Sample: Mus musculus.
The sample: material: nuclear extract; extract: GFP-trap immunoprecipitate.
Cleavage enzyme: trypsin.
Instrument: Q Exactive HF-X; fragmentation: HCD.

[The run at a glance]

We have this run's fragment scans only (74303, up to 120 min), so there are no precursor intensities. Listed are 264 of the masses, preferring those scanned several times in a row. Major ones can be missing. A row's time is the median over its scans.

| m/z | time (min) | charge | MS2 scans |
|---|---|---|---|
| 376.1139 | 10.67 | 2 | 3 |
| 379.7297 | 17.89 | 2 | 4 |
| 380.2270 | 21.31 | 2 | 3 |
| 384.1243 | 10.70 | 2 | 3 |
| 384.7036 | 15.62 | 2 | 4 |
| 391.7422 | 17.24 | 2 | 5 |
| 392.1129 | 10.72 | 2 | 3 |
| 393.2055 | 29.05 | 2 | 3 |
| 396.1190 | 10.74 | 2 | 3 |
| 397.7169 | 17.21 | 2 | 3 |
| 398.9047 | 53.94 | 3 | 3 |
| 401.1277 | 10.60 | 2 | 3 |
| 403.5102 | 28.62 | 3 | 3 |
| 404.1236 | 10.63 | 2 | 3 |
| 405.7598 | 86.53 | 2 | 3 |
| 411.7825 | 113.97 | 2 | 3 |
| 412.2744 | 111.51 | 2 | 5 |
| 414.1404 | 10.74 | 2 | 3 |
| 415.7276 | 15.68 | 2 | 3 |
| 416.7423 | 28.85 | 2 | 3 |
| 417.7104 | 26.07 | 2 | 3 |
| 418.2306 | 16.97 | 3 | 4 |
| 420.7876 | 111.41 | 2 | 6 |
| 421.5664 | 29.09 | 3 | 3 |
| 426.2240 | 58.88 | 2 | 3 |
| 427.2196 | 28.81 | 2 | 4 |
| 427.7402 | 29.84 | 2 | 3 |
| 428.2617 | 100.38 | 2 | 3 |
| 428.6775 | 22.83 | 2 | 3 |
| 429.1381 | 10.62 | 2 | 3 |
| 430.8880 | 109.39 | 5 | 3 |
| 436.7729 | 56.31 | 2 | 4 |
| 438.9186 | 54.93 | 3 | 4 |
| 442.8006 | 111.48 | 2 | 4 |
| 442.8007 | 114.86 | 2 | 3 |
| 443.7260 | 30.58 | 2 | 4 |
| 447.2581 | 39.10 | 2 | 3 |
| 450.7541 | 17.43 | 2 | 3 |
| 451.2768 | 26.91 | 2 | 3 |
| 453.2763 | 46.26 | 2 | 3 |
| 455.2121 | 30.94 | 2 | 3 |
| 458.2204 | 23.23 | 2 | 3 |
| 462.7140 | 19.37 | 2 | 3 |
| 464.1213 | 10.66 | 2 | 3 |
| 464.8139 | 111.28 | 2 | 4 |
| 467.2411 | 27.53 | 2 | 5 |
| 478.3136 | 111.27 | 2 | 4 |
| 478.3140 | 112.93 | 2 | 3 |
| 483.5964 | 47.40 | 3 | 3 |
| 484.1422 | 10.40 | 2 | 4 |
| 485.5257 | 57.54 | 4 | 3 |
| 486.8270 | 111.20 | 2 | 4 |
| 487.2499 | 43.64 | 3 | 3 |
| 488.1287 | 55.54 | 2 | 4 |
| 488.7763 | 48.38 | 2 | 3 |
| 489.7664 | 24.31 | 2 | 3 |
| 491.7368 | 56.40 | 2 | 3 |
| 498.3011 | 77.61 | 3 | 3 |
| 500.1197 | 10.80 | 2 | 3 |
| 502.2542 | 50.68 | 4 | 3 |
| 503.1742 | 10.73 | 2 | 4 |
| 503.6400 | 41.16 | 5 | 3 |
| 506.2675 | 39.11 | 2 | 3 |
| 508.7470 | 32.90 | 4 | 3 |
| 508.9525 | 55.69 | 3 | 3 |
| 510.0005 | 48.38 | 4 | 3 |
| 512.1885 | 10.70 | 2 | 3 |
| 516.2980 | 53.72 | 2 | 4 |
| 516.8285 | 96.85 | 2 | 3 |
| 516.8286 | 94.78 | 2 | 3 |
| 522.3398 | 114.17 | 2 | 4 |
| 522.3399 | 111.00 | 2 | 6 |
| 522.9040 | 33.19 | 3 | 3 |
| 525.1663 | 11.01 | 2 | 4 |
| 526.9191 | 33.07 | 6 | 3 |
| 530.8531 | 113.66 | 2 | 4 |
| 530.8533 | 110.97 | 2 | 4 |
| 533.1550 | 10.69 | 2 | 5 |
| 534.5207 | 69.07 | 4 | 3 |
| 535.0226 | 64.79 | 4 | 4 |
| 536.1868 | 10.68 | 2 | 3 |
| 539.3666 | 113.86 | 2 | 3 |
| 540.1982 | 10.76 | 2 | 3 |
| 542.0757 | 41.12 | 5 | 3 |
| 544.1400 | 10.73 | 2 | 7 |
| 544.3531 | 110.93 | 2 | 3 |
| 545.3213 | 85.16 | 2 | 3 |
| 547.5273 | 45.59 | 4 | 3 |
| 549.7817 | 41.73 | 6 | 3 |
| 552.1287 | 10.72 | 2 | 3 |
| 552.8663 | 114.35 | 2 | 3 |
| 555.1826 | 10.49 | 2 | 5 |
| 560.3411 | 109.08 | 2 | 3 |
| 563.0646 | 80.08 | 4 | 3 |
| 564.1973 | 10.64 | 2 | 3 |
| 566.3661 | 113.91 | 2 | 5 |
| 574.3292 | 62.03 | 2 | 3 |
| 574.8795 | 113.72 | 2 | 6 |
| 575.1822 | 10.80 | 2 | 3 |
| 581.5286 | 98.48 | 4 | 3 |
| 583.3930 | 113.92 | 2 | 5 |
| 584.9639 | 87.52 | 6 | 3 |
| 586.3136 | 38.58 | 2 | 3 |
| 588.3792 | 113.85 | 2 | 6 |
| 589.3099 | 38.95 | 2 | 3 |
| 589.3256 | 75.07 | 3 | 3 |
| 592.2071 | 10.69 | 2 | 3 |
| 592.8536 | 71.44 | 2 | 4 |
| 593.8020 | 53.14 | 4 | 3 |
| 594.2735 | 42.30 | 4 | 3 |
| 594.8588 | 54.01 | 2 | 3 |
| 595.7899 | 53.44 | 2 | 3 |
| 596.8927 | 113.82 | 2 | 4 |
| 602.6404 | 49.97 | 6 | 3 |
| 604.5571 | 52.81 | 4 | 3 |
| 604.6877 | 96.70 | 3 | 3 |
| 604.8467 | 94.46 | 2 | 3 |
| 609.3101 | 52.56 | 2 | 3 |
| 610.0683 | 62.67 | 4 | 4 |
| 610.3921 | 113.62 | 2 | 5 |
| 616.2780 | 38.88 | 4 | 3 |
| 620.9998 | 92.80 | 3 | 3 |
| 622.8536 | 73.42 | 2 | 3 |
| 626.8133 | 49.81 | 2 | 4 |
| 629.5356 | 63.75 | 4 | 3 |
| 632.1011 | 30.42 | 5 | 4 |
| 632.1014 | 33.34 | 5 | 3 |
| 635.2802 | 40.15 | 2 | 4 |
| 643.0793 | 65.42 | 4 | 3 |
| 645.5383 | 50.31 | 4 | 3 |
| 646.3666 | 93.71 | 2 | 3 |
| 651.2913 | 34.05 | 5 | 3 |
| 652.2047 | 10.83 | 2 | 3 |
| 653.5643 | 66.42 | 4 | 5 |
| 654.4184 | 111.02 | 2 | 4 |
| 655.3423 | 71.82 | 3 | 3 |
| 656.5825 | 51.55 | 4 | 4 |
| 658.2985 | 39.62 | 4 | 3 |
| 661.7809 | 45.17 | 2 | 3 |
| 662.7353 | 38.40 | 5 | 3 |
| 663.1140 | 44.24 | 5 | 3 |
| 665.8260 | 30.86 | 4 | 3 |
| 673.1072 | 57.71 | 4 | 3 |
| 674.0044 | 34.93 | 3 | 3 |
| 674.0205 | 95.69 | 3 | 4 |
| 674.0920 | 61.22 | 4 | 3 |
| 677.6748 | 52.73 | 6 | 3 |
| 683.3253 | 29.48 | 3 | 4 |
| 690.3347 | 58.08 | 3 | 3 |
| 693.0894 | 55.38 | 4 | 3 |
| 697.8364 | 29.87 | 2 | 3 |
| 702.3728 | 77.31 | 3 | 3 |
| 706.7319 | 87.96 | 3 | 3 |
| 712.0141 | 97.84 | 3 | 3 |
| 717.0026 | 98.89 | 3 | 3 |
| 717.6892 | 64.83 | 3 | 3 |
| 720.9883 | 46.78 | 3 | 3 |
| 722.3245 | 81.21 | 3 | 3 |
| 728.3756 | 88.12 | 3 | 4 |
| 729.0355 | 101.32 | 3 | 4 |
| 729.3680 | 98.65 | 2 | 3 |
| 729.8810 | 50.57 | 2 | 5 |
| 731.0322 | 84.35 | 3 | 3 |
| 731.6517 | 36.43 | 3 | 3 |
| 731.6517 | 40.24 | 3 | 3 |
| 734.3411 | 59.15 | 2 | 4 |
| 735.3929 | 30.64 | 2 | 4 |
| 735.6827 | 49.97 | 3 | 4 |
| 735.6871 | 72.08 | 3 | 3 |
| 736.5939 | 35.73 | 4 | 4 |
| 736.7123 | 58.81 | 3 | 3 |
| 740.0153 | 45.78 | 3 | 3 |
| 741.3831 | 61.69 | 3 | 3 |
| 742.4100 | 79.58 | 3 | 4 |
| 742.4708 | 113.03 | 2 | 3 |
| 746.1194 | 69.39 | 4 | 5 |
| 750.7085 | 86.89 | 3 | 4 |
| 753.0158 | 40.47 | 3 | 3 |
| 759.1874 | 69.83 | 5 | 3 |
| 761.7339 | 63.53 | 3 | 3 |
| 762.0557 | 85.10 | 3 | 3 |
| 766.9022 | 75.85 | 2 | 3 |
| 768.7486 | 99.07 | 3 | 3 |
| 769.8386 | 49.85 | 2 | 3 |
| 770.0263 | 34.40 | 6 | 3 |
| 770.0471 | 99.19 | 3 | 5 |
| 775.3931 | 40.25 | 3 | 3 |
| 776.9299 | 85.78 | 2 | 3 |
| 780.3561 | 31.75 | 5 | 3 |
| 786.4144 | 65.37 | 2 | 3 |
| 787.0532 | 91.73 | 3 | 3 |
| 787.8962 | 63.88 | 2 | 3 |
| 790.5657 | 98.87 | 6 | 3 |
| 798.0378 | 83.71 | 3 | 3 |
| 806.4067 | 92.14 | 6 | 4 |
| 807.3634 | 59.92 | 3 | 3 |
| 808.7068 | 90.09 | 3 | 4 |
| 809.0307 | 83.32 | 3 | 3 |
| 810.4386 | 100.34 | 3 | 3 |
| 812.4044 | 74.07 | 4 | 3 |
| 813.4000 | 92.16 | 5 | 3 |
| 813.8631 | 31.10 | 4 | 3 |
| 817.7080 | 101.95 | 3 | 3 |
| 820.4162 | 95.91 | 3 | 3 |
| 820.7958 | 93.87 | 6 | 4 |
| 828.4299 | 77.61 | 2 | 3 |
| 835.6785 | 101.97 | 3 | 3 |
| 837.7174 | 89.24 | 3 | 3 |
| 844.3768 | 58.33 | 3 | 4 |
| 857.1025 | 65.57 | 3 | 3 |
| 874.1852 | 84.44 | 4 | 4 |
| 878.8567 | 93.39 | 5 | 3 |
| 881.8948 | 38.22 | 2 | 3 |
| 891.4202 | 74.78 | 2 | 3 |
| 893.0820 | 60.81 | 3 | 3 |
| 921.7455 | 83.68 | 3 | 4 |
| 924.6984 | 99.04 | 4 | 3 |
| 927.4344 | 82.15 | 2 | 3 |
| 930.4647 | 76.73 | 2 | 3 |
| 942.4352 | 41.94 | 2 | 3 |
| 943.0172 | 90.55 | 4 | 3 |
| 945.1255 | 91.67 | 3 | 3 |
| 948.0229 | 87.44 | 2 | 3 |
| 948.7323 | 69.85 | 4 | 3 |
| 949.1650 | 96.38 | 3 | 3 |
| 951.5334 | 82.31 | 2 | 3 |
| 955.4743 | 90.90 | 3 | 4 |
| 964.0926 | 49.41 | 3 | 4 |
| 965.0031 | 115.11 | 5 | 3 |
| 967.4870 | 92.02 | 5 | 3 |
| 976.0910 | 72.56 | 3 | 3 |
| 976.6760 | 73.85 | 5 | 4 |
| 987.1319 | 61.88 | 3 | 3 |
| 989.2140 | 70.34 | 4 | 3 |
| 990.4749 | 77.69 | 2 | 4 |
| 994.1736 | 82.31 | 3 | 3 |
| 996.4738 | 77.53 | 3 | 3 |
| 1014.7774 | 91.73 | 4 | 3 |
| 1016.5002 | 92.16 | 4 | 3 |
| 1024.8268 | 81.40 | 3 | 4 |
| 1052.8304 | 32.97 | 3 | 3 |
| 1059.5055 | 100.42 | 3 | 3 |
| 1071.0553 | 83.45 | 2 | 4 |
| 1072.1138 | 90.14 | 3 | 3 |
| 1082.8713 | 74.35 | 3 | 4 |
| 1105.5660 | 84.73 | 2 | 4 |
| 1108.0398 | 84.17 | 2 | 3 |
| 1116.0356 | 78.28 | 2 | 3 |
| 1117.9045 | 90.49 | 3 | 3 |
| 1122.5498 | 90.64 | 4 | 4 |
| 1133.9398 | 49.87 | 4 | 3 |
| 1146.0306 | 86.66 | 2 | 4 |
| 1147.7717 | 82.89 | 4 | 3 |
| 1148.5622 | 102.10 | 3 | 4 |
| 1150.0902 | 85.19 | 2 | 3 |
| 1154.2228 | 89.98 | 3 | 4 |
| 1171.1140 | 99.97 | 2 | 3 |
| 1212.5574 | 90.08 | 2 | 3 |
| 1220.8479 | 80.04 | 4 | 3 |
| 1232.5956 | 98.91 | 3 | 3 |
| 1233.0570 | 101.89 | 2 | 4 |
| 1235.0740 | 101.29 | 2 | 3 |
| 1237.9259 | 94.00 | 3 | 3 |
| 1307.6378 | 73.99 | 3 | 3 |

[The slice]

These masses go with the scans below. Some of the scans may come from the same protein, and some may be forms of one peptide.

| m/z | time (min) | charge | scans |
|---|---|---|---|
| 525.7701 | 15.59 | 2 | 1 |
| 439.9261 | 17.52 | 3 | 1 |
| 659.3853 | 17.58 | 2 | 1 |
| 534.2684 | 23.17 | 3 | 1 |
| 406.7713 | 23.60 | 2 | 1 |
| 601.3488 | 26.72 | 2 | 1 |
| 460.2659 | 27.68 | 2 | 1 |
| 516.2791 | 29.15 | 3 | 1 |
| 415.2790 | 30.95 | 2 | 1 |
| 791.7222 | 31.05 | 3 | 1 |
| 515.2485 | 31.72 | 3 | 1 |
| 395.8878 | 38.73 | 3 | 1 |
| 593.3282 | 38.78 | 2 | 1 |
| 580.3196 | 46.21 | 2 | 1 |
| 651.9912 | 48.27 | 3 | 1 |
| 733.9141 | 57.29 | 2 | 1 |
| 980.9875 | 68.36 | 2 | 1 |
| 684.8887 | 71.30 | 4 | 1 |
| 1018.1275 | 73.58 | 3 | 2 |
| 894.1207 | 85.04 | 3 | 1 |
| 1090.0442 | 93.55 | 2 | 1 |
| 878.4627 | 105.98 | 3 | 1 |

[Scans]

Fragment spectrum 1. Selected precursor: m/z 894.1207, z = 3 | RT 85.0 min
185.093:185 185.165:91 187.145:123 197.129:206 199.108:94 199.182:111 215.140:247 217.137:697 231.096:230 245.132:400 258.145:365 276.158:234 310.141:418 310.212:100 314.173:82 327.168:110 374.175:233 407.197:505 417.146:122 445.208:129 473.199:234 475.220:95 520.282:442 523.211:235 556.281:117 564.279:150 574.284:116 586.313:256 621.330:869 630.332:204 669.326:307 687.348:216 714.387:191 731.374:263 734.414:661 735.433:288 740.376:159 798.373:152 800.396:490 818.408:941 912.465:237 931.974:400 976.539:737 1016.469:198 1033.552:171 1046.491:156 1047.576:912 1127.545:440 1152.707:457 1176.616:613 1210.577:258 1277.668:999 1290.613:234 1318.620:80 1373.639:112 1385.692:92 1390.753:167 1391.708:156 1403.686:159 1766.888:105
Call: MLEKQTSPPDYLTEAELITLMEK
Conf.: secure
Alternative assignments: nothing close
Protein: DNA topoisomerase 3-beta-1 (Top3b, Q9Z321)
Peak labels:
* 1277.668 = y11
* 818.408 = b7
* 1047.576 = y9
* 621.330 = y5
* 976.539 = y8
* 217.137 = a2
* 734.414 = y6
* 1176.616 = y10
* 407.197 = y3
* 800.396 = b7-H2O
* 520.282 = y4
* 1127.545 = b10
* 310.141 = internal PPD
* 931.974 = y16++
* 245.132 = b2
* 258.145 = y2-H2O
* 731.374 = b6
* 215.140 = internal LT
* 1290.613 = b11
* 276.158 = y2
* 374.175 = b3
* 231.096 = internal TE
* 197.129 = internal LT-H2O
* 630.332 = b5
* 185.093 = internal SP
* 1390.753 = y12
* 1403.686 = b12
* 564.279 = b10++
* 187.145 = internal LT-CO
* 475.220 = internal TLME
* 1385.692 = b12-H2O
* 314.173 = internal AEL

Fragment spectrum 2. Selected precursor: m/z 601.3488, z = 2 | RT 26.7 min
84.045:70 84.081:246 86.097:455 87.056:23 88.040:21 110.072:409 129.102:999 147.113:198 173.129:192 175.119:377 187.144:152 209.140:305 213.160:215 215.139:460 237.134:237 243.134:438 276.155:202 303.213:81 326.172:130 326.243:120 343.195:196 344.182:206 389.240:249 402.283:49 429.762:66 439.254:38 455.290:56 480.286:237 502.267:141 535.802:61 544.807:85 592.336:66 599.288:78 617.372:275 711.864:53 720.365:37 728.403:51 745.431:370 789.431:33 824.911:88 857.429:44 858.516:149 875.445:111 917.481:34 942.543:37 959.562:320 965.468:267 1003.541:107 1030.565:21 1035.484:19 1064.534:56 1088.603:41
Call: LETLQSQVKR
Conf.: secure
Alternative assignments: nothing close
Protein: DnaJ homolog subfamily C member 10 (Dnajc10, Q9DC23)
Peak labels:
* 215.139 = a2
* 86.097 = immonium L/I
* 243.134 = b2
* 175.119 = y1
* 745.431 = y6
* 959.562 = y8
* 617.372 = y5
* 84.081 = immonium K-NH3
* 480.286 = y8++
* 344.182 = b3
* 858.516 = y7
* 326.172 = b3-H2O
* 544.807 = y9++
* 303.213 = y2
* 84.045 = immonium E-H2O
* 429.762 = y7++
* 535.802 = y9-H2O++
* 728.403 = y6-NH3
* 402.283 = y3
* 1088.603 = y9
* 439.254 = b4-H2O
* 942.543 = y8-NH3

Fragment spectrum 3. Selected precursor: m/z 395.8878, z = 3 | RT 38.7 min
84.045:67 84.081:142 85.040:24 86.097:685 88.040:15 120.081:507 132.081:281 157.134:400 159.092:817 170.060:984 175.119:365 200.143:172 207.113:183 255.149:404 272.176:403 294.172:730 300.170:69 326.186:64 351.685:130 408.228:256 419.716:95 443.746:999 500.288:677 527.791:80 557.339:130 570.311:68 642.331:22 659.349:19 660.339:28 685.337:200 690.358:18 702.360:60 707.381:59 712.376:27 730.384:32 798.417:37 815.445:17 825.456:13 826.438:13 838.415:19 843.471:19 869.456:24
Call: WLAIDANARR
Conf.: secure
Alternative assignments: nothing close
Protein: Importin subunit beta-1 (Kpnb1, P70168)
Peak labels:
* 443.746 = y8++
* 159.092 = immonium W
* 294.172 = y5++
* 86.097 = immonium L/I
* 500.288 = y9++
* 272.176 = a2
* 175.119 = y1
* 408.228 = y7++
* 685.337 = y6-NH3
* 351.685 = y6++
* 300.170 = b2
* 570.311 = y5-NH3
* 702.360 = y6
* 798.417 = y7-NH3
* 869.456 = y8-NH3
* 838.415 = b8-NH3
* 815.445 = y7
* 88.040 = immonium D

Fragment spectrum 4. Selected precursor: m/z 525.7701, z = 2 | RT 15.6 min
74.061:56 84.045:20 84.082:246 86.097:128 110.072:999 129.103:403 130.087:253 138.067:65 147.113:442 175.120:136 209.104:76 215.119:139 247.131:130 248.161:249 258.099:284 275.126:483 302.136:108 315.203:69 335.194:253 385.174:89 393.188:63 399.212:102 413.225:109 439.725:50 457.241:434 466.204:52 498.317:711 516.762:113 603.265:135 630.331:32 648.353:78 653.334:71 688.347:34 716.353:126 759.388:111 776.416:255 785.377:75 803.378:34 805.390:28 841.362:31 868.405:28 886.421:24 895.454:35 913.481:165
Call: HHQEALSTK
Conf.: secure
Alternative assignments: nothing close
Protein: Myb-binding protein 1A (Mybbp1a, Q7TPV4)
Peak labels:
* 110.072 = immonium H
* 275.126 = b2
* 147.113 = y1
* 457.241 = y8++
* 129.103 = y1-H2O
* 776.416 = y7
* 130.087 = y1-NH3
* 335.194 = y3
* 248.161 = y2
* 84.082 = immonium K-NH3
* 913.481 = y8
* 603.265 = b5
* 247.131 = a2
* 86.097 = immonium L/I
* 716.353 = b6
* 516.762 = prec-H2O++
* 759.388 = y7-NH3
* 302.136 = b5++
* 385.174 = b3-H2O
* 648.353 = y6
* 785.377 = b7-H2O
* 393.188 = b7-H2O++
* 74.061 = immonium T
* 466.204 = internal HQEA
* 803.378 = b7
* 886.421 = b8-H2O
* 84.045 = immonium E-H2O

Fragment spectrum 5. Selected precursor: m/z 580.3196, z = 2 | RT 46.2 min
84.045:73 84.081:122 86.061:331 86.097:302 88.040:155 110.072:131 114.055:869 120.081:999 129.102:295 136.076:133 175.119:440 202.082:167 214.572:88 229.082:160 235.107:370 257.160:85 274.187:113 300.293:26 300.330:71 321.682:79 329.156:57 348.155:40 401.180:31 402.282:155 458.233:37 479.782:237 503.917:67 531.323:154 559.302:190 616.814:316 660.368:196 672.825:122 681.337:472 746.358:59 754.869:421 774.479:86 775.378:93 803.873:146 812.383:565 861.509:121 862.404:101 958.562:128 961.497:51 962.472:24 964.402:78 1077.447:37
Call: SNPSVSSLLQK
Conf.: uncertain
Alternative assignments: nothing close
Protein: Gem (Nuclear organelle) associated protein 4 (Gemin4, Q6P6L6), if the peptide is right
Peak labels:
* 86.097 = immonium L/I
* 129.102 = y1-H2O
* 479.782 = y9++
* 202.082 = b2
* 958.562 = y9
* 84.081 = immonium K-NH3
* 861.509 = y8
* 774.479 = y7
* 257.160 = y2-H2O
* 84.045 = immonium Q-NH3

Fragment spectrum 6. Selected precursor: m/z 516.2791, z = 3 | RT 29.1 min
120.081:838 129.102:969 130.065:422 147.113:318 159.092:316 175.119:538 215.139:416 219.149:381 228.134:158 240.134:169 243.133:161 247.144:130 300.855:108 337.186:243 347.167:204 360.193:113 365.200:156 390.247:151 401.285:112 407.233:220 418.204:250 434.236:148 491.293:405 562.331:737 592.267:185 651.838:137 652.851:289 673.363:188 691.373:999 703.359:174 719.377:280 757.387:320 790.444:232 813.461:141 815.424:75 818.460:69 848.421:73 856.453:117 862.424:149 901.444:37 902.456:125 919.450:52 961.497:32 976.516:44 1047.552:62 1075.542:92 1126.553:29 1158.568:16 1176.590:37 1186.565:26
Call: LEKEAWVEATSRK
Conf.: secure
Alternative assignments: nothing close
Protein: DNA topoisomerase 3-beta-1 (Top3b, Q9Z321)
Peak labels:
* 691.373 = y6
* 129.102 = y1-H2O
* 562.331 = y5
* 215.139 = a2
* 491.293 = y4
* 757.387 = b6
* 147.113 = y1
* 159.092 = immonium W
* 652.851 = y11++
* 337.186 = y6-H2O++
* 790.444 = y7
* 673.363 = y6-H2O
* 243.133 = b2
* 390.247 = y3
* 856.453 = b7
* 1047.552 = y9
* 976.516 = y8
* 1176.590 = y10

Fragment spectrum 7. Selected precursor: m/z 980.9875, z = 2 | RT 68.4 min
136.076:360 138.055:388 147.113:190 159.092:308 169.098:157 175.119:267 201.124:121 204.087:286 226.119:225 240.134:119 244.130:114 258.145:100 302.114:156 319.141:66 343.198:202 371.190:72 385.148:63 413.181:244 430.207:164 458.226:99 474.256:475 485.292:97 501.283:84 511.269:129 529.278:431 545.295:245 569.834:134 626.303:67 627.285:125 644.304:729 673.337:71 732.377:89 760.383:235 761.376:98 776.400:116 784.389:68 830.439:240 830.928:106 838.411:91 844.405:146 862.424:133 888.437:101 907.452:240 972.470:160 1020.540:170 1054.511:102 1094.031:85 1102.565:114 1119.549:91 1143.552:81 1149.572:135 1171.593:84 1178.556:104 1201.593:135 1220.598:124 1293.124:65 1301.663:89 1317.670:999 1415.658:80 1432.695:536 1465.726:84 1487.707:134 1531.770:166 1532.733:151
Call: WDKVDPAELFSQAPTEK
Conf.: secure
Alternative assignments: nothing close
Protein: DNA topoisomerase 3-beta-1 (Top3b, Q9Z321)
Peak labels:
* 1317.670 = y12
* 644.304 = b5
* 1432.695 = y13
* 474.256 = y4
* 529.278 = b4
* 159.092 = immonium W
* 545.295 = y5
* 413.181 = b3-NH3
* 907.452 = y8
* 830.439 = y15++
* 760.383 = y7
* 343.198 = internal DKV
* 147.113 = y1
* 1020.540 = y9
* 1531.770 = y14
* 430.207 = b3
* 972.470 = prec-NH3++
* 169.098 = internal PA
* 302.114 = b2
* 1201.593 = b10
* 1149.572 = y10
* 1487.707 = b13
* 511.269 = b4-H2O
* 627.285 = b5-NH3
* 1220.598 = y11
* 244.130 = internal DK
* 1054.511 = b9
* 258.145 = y2-H2O
* 458.226 = internal DKVD
* 501.283 = a4
* 1415.658 = y13-NH3
* 784.389 = b14-NH3++
* 626.303 = b5-H2O

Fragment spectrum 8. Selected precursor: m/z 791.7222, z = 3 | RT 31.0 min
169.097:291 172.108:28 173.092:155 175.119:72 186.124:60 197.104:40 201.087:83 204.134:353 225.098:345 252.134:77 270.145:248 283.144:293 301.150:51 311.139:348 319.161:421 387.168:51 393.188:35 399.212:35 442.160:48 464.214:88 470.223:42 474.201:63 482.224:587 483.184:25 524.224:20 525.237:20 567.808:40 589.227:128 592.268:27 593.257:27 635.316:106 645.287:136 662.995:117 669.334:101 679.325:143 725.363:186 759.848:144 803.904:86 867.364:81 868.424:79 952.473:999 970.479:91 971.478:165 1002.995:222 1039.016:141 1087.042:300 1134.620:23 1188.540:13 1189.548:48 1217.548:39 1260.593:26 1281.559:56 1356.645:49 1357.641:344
Call: AEPATPAEAAQSDRHSLLEHSR
Conf.: probable
Alternative assignments: nothing close
Protein: Myb-binding protein 1A (Mybbp1a, Q7TPV4)
Peak labels:
* 952.473 = y17++
* 1087.042 = y20++
* 270.145 = a3
* 1002.995 = y18++
* 173.092 = a2
* 803.904 = y14++
* 201.087 = b2
* 868.424 = y15++
* 175.119 = y1
* 470.223 = b5
* 567.808 = y9++
* 399.212 = y3
* 1134.620 = y9

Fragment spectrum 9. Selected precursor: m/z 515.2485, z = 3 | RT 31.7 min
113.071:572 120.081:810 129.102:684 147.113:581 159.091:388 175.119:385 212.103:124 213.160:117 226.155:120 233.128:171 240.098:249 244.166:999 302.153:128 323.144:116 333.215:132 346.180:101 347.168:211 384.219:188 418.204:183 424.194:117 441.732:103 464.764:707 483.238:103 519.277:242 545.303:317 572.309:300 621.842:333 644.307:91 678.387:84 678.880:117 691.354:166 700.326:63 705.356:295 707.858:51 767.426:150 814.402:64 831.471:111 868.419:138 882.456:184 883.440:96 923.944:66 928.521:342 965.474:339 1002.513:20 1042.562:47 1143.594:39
Call: QQANHPYWADSVK
Conf.: secure
Alternative assignments: nothing close
Protein: DNA topoisomerase 3-beta-1 (Top3b, Q9Z321)
Peak labels:
* 129.102 = y1-H2O
* 147.113 = y1
* 159.091 = immonium W
* 965.474 = y8
* 705.356 = y6
* 240.098 = b2-NH3
* 519.277 = y5
* 868.419 = y7
* 333.215 = y3
* 424.194 = b4-H2O
* 323.144 = internal ANH
* 483.238 = y8++
* 644.307 = y11++
Probable second peptide in the scan: GMIVTNPGTKPSSVR, charge 3, m/z 515.28; its peaks: y1 175.119, b3 302.153, y5 545.303, y8 831.471, y9 928.521, y10 1042.562

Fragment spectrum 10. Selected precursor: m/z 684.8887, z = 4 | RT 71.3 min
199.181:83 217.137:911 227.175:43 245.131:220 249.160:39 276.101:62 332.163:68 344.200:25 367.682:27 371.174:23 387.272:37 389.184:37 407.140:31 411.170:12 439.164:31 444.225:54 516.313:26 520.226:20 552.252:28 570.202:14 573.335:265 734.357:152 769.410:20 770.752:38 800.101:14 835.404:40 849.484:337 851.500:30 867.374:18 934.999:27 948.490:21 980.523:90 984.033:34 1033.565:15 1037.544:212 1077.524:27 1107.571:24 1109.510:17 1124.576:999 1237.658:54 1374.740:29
Call: IILSPFVVTTKYPTFQDRPVSSLK
Conf.: probable
Alternative assignments: nothing close
Protein: SH3 domain-binding protein 4 (Sh3bp4, Q921I6)
Peak labels:
* 199.181 = a2
* 227.175 = b2
* 770.752 = y20+++
* 984.033 = y17++
* 1374.740 = y12
* 769.410 = y13++
* 1033.565 = y18++

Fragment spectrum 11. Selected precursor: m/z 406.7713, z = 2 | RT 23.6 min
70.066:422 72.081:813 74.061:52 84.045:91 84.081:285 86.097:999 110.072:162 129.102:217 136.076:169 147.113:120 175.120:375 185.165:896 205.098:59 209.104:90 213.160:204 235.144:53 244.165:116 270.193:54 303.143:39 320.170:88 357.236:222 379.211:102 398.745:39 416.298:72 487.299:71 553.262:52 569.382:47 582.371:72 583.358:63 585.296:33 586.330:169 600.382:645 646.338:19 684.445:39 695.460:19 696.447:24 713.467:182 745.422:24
Call: VILRSPK
Conf.: secure
Alternative assignments: nothing close
Protein: Myb-binding protein 1A (Mybbp1a, Q7TPV4)
Peak labels:
* 86.097 = immonium L/I
* 185.165 = a2
* 72.081 = immonium V
* 600.382 = y5
* 70.066 = immonium P
* 84.081 = immonium K-NH3
* 357.236 = y6++
* 129.102 = y1-H2O
* 213.160 = b2
* 713.467 = y6
* 147.113 = y1
* 244.165 = y2
* 582.371 = y5-H2O
* 487.299 = y4
* 583.358 = y5-NH3
* 270.193 = internal LR
* 569.382 = b5
* 696.447 = y6-NH3
* 695.460 = y6-H2O

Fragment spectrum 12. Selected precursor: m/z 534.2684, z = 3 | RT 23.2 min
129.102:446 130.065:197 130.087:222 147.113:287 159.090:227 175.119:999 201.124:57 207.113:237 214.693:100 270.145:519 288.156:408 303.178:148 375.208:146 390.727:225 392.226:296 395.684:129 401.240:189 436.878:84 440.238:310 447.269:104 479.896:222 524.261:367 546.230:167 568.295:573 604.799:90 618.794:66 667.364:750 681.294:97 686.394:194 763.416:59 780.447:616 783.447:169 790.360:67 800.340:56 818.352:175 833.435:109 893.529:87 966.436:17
Call: KGHDAGDHPPITPMK
Conf.: probable
Alternative assignments: nothing close
Protein: DNA topoisomerase 3-beta-1 (Top3b, Q9Z321)
Peak labels:
* 129.102 = y1-H2O
* 392.226 = y7++
* 147.113 = y1
* 130.087 = y1-NH3
* 686.394 = y6
* 818.352 = b8
* 783.447 = y7
* 375.208 = y3
* 681.294 = b7
* 604.799 = b12-H2O++
* 790.360 = a8
* 800.340 = b8-H2O
Probable second peptide in the scan: SSILVQHQR, charge 2, m/z 534.30; its peaks: y1 175.119, b3 288.156, y2 303.178, b4 401.240, y3 440.238, y4 568.295, y5 667.364, y6 780.447, y7 893.529

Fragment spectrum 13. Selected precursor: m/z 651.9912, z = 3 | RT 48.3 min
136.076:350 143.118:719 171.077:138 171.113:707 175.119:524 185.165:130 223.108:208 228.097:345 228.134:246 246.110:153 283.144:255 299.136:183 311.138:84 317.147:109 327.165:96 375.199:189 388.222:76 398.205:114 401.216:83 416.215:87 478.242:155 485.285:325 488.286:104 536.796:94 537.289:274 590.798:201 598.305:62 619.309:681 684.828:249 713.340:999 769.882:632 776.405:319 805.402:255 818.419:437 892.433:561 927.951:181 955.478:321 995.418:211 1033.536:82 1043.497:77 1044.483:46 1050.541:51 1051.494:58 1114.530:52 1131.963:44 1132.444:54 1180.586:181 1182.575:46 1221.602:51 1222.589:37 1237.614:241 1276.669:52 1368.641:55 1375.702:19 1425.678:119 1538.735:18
Call: VASSALGMGPQHAMQIAER
Conf.: secure
Alternative assignments: nothing close
Protein: DNA topoisomerase 3-beta-1 (Top3b, Q9Z321)
Peak labels:
* 713.340 = y13++
* 143.118 = a2
* 171.113 = b2
* 619.309 = y11++
* 769.882 = y14++
* 892.433 = y17++
* 175.119 = y1
* 818.419 = y7
* 228.097 = internal ASS-H2O
* 955.478 = y8
* 805.402 = y15++
* 684.828 = y12++
* 1237.614 = y11
* 590.798 = y10++
* 375.199 = y3
* 927.951 = y18++
* 1180.586 = y10
* 478.242 = y8++
* 246.110 = internal ASS
* 1425.678 = y13
* 398.205 = b5-H2O
* 317.147 = internal ASSA
* 488.286 = y4
* 327.165 = b4-H2O
* 416.215 = b5
* 388.222 = a5
* 1368.641 = y12

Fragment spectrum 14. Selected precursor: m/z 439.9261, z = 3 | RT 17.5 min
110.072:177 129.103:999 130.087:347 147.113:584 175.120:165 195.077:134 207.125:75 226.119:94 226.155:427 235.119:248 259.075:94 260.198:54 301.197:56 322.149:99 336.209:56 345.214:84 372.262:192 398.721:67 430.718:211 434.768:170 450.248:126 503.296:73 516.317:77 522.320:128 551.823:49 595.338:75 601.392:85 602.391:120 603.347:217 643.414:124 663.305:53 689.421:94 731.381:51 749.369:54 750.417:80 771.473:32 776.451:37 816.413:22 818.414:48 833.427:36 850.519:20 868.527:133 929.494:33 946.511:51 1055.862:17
Call: KSPHPQSALPKK
Conf.: secure
Alternative assignments: nothing close
Protein: Myb-binding protein 1A (Mybbp1a, Q7TPV4)
Peak labels:
* 129.103 = y1-H2O
* 147.113 = y1
* 130.087 = y1-NH3
* 372.262 = y3
* 110.072 = immonium H
* 434.768 = y8++
* 868.527 = y8
* 450.248 = b4
* 643.414 = y6
* 322.149 = internal SPH
* 595.338 = y11++
* 503.296 = y9++
* 946.511 = b9
* 551.823 = y10++
* 833.427 = b8
* 929.494 = b9-NH3
* 771.473 = y7
* 850.519 = y8-H2O

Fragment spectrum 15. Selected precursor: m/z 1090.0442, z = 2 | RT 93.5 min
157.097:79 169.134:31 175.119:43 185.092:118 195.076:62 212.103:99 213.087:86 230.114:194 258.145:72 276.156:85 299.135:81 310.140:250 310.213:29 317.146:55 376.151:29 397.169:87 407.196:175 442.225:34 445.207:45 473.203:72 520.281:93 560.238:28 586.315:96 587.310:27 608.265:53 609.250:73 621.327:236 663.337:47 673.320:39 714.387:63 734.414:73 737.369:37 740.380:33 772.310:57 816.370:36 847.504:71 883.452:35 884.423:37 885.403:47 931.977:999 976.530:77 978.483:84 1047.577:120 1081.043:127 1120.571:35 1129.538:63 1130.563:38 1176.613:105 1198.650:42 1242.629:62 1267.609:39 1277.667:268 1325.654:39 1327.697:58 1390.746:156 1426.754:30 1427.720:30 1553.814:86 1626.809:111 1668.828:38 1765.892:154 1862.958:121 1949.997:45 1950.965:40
Relative to scan 1, this peptide measures about 501.27 Da lighter. Recurring here: that scan's y5, y6, y8, y9, y10, y11, y12 and y16++. Shifted by that mass: scan 1's b6 to 230.114 (b2 here), b7 to 317.146 (b3 here).
Call: QTSPPDYLTEAELITLMEK
Conf.: secure
Alternative assignments: nothing close
Protein: DNA topoisomerase 3-beta-1 (Top3b, Q9Z321)
Peak labels:
* 931.977 = y16++
* 1277.667 = y11
* 310.140 = internal PPD
* 621.327 = y5
* 230.114 = b2
* 407.196 = y3
* 1390.746 = y12
* 1765.892 = y15
* 1081.043 = prec-H2O++
* 1862.958 = y16
* 1047.577 = y9
* 185.092 = internal SP
* 1176.613 = y10
* 212.103 = b2-H2O
* 520.281 = y4
* 397.169 = b4-NH3
* 1553.814 = y13
* 213.087 = b2-NH3
* 276.156 = y2
* 299.135 = b3-H2O
* 157.097 = internal SP-CO
* 976.530 = y8
* 734.414 = y6
* 609.250 = b6-NH3
* 258.145 = y2-H2O
* 473.203 = internal PPDY
* 847.504 = y7
* 772.310 = b7-NH3
* 317.146 = b3
* 608.265 = b6-H2O
* 885.403 = b8-NH3
* 1949.997 = y17
* 1668.828 = y14
* 884.423 = b8-H2O
* 883.452 = y15++
* 376.151 = internal PDY

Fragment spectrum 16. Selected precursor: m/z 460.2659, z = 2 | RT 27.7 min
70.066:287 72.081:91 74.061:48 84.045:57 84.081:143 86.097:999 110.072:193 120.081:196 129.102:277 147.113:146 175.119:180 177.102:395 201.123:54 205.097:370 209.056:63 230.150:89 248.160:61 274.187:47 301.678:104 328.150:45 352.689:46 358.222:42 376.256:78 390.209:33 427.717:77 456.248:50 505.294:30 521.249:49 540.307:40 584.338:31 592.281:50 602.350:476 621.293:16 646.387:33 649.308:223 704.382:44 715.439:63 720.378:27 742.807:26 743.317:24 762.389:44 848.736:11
Call: GFLPETKK
Conf.: probable
Alternative assignments: nothing close
Protein: Myb-binding protein 1A (Mybbp1a, Q7TPV4)
Peak labels:
* 86.097 = immonium L/I
* 602.350 = y5
* 177.102 = a2
* 205.097 = b2
* 70.066 = immonium P
* 129.102 = y1-H2O
* 120.081 = immonium F
* 147.113 = y1
* 84.081 = immonium K-NH3
* 301.678 = y5++
* 230.150 = internal TK
* 376.256 = y3
* 715.439 = y6
* 84.045 = immonium E-H2O
* 456.248 = internal PETK
* 74.061 = immonium T
* 328.150 = internal PET
* 358.222 = y6++
* 584.338 = y5-H2O
* 505.294 = y4

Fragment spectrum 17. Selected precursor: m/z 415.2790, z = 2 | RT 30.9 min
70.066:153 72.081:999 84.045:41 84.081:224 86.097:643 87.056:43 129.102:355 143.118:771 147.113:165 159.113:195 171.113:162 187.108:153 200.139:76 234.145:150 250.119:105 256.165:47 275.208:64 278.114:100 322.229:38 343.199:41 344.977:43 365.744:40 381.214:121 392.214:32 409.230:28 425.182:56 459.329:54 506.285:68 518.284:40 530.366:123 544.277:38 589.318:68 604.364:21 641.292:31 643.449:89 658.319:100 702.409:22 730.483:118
Call: VALSALKK
Conf.: probable
Alternative assignments: nothing close
Protein: Rho-related GTP-binding protein RhoF (Rhof, Q8BYP3)
Peak labels:
* 72.081 = immonium V
* 143.118 = a2
* 86.097 = immonium L/I
* 129.102 = y1-H2O
* 84.081 = immonium K-NH3
* 147.113 = y1
* 171.113 = b2
* 730.483 = y7
* 275.208 = y2
* 459.329 = y4
* 343.199 = internal ALSA
* 365.744 = y7++

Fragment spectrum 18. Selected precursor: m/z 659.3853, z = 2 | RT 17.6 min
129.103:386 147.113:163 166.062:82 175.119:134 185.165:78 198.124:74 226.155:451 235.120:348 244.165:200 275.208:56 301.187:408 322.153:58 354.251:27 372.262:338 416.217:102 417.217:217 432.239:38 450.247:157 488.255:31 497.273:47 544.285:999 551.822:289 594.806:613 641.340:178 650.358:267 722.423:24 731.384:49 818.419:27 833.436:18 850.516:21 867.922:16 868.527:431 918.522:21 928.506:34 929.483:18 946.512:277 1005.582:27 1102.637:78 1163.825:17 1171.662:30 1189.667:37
Same neutral mass as scan 14, in a different charge state and at about the same time. The peaks in common include scan 14's b4, b8, b9, y1, y3, y8 and y10++.
Call: KSPHPQSALPKK
Conf.: secure
Alternative assignments: nothing close
Protein: Myb-binding protein 1A (Mybbp1a, Q7TPV4)
Peak labels:
* 868.527 = y8
* 129.103 = y1-H2O
* 372.262 = y3
* 551.822 = y10++
* 946.512 = b9
* 417.217 = b8++
* 147.113 = y1
* 450.247 = b4
* 1102.637 = y10
* 198.124 = b2-H2O
* 322.153 = internal SPH
* 275.208 = y2
* 497.273 = internal PQSAL
* 432.239 = b4-H2O
* 1189.667 = y11
* 928.506 = b9-H2O
* 1171.662 = b11
* 354.251 = y3-H2O
* 1005.582 = y9
* 918.522 = a9
* 850.516 = y8-H2O
* 929.483 = b9-NH3
* 833.436 = b8

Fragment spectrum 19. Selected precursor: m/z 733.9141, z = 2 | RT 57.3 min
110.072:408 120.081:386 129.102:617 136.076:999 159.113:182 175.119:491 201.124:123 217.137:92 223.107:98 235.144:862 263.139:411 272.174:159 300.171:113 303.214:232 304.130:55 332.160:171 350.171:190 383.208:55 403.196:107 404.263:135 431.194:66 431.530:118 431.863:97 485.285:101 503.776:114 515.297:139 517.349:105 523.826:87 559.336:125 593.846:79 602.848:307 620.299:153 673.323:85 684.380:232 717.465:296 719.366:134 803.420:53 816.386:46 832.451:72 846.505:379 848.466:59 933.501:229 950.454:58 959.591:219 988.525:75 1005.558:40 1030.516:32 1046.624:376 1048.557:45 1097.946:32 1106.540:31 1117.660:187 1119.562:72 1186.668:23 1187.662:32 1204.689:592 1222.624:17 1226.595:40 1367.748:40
Call: VYSASLESLLTKR
Conf.: secure
Alternative assignments: nothing close
Protein: Myb-binding protein 1A (Mybbp1a, Q7TPV4)
Peak labels:
* 136.076 = immonium Y
* 235.144 = a2
* 1204.689 = y11
* 175.119 = y1
* 263.139 = b2
* 846.505 = y7
* 1046.624 = y9
* 602.848 = y11++
* 717.465 = y6
* 303.214 = y2
* 684.380 = y12++
* 959.591 = y8
* 350.171 = b3
* 1117.660 = y10
* 332.160 = b3-H2O
* 515.297 = y9-NH3++
* 404.263 = y3
* 559.336 = y10++
* 201.124 = internal SL
* 403.196 = b4-H2O
* 517.349 = y4
* 593.846 = y11-H2O++
* 1367.748 = y12
* 1187.662 = y11-NH3
* 1186.668 = y11-H2O

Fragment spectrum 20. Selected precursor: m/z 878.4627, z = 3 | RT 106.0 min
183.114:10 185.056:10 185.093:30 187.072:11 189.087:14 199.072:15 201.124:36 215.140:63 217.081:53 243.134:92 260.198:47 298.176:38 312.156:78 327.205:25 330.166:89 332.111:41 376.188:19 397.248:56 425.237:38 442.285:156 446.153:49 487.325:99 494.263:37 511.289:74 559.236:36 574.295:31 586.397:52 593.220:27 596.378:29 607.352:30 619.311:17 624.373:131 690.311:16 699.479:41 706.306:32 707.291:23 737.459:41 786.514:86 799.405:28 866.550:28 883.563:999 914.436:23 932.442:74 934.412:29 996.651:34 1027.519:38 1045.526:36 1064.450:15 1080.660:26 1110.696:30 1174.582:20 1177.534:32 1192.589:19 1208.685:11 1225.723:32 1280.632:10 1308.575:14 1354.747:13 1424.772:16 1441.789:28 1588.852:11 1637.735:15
Call: LESLMGSVDLFSEDNIPSLVNILK
Conf.: secure
Alternative assignments: nothing close
Protein: Myb-binding protein 1A (Mybbp1a, Q7TPV4)
Peak labels:
* 883.563 = y8
* 442.285 = y8++
* 624.373 = internal PSLVNI
* 487.325 = y4
* 243.134 = b2
* 330.166 = b3
* 786.514 = y7
* 312.156 = b3-H2O
* 932.442 = b9
* 511.289 = internal PSLVN
* 215.140 = a2
* 397.248 = internal PSLV
* 217.081 = internal ES
* 586.397 = y5
* 446.153 = internal SEDN
* 260.198 = y2
* 332.111 = internal SED
* 699.479 = y6
* 298.176 = internal IPS
* 1027.519 = b10-H2O
* 425.237 = b4-H2O
* 201.124 = internal SL
* 1045.526 = b10
* 996.651 = y9
* 1225.723 = y11
* 574.295 = b5
* 185.093 = internal PS
* 1110.696 = y10
* 799.405 = b8-H2O
* 866.550 = y8-NH3
* 1441.789 = y13
* 327.205 = internal LVN
* 914.436 = b9-H2O
* 1174.582 = b11-H2O
* 376.188 = internal DLF
* 1192.589 = b11
* 1424.772 = y13-NH3
* 1637.735 = b15
* 199.072 = internal ES-H2O
* 189.087 = internal ES-CO
* 1354.747 = y12
* 1588.852 = y14
* 1208.685 = y11-NH3
* 183.114 = internal SL-H2O

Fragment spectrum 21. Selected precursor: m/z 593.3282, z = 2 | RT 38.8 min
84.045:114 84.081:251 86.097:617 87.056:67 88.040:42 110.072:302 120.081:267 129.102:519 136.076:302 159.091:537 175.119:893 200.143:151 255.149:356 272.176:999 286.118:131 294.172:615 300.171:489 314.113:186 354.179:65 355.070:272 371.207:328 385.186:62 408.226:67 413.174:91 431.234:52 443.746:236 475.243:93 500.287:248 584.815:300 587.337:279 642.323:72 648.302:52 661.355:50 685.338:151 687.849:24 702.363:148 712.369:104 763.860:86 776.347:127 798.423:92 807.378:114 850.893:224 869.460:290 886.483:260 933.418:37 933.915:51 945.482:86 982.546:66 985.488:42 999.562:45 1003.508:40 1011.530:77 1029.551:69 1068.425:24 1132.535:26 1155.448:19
The same neutral mass as scan 3, in a different charge state and at about the same time. The peaks in common include scan 3's b2, y1, y5++, y6, y7++, y8++ and y9++.
Call: WLAIDANARR
Conf.: secure
Alternative assignments: nothing close
Protein: Importin subunit beta-1 (Kpnb1, P70168)
Peak labels:
* 272.176 = a2
* 175.119 = y1
* 86.097 = immonium L/I
* 294.172 = y5++
* 159.091 = immonium W
* 300.171 = b2
* 371.207 = b3
* 584.815 = prec-NH3++
* 869.460 = y8-NH3
* 587.337 = y5
* 886.483 = y8
* 500.287 = y9++
* 443.746 = y8++
* 685.338 = y6-NH3
* 702.363 = y6
* 798.423 = y7-NH3
* 1011.530 = b9
* 408.226 = y7++
* 87.056 = immonium N
* 982.546 = y9-NH3
* 999.562 = y9
* 88.040 = immonium D

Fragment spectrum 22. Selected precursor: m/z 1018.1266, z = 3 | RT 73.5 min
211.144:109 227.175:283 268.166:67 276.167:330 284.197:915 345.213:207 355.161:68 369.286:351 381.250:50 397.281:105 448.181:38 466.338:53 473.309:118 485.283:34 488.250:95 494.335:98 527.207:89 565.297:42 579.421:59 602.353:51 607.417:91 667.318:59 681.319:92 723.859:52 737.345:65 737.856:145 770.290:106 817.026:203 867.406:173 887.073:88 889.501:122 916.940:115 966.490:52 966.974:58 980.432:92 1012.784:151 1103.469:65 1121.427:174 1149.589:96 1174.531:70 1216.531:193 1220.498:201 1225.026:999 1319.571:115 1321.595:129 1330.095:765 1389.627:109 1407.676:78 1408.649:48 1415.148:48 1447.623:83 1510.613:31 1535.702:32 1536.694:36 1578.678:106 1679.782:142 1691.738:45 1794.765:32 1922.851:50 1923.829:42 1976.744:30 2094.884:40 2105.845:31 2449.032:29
Call: ANFDKESERHFIMQVVCE[-18.0106]ATQCP[+15.9949]DTR
Conf.: uncertain
Alternative assignments: nothing close
Protein: Importin subunit beta-1 (Kpnb1, P70168), if the peptide is right
Peak labels:
* 276.167 = y2
* 1220.498 = y11
* 1121.427 = y10
* 867.406 = b14++
* 737.856 = b12++
* 916.940 = b15++
* 1319.571 = y12
* 1578.678 = y14
* 681.319 = b11++
* 1447.623 = y13
* 1174.531 = y20++
* 966.490 = b16++
* 1691.738 = y15
* 448.181 = b4

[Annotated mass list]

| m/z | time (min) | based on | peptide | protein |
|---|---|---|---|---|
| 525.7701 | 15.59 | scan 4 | HHQEALSTK | Mybbp1a |
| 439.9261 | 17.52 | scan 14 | KSPHPQSALPKK | Mybbp1a |
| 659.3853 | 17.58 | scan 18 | KSPHPQSALPKK | Mybbp1a |
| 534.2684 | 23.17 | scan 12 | KGHDAGDHPPITPMK | Top3b |
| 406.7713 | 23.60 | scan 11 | VILRSPK | Mybbp1a |
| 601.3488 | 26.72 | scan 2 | LETLQSQVKR | Dnajc10 |
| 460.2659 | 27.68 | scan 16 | GFLPETKK | Mybbp1a |
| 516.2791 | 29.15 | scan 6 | LEKEAWVEATSRK | Top3b |
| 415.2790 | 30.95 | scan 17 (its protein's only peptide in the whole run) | VALSALKK | Rhof (rests on one peptide) |
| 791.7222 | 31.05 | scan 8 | AEPATPAEAAQSDRHSLLEHSR | Mybbp1a |
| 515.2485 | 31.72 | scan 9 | QQANHPYWADSVK | Top3b |
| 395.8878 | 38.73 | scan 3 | WLAIDANARR | Kpnb1 |
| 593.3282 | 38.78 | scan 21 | WLAIDANARR | Kpnb1 |
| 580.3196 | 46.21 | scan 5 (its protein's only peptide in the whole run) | SNPSVSSLLQK (uncertain) | Gemin4, if the peptide is right (rests on one peptide) |
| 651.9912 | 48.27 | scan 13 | VASSALGMGPQHAMQIAER | Top3b |
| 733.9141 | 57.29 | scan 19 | VYSASLESLLTKR | Mybbp1a |
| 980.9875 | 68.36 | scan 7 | WDKVDPAELFSQAPTEK | Top3b |
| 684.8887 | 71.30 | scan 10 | IILSPFVVTTKYPTFQDRPVSSLK | Sh3bp4 |
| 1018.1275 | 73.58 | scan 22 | ANFDKESERHFIMQVVCE[-18.0106]ATQCP[+15.9949]DTR (only a guess) | Kpnb1, if the peptide is right |
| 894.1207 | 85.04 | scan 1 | MLEKQTSPPDYLTEAELITLMEK | Top3b |
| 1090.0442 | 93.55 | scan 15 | QTSPPDYLTEAELITLMEK | Top3b |
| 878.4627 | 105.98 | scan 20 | LESLMGSVDLFSEDNIPSLVNILK | Mybbp1a |

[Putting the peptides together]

- Scans 1, 6, 7, 9, 12, 13 and 15: 7 peptides of DNA topoisomerase 3-beta-1 (Top3b, Q9Z321). These scans cover residues 73-89, 279-291, 309-327, 356-368, 380-394 and 483-505 of its 862 residues.
- Scans 4, 8, 11, 14, 16, 18, 19 and 20: 7 peptides of Myb-binding protein 1A (Mybbp1a, Q7TPV4). These scans cover residues 10-31, 205-211, 227-250, 972-984, 1174-1181, 1289-1297 and 1302-1313 of its 1344 residues.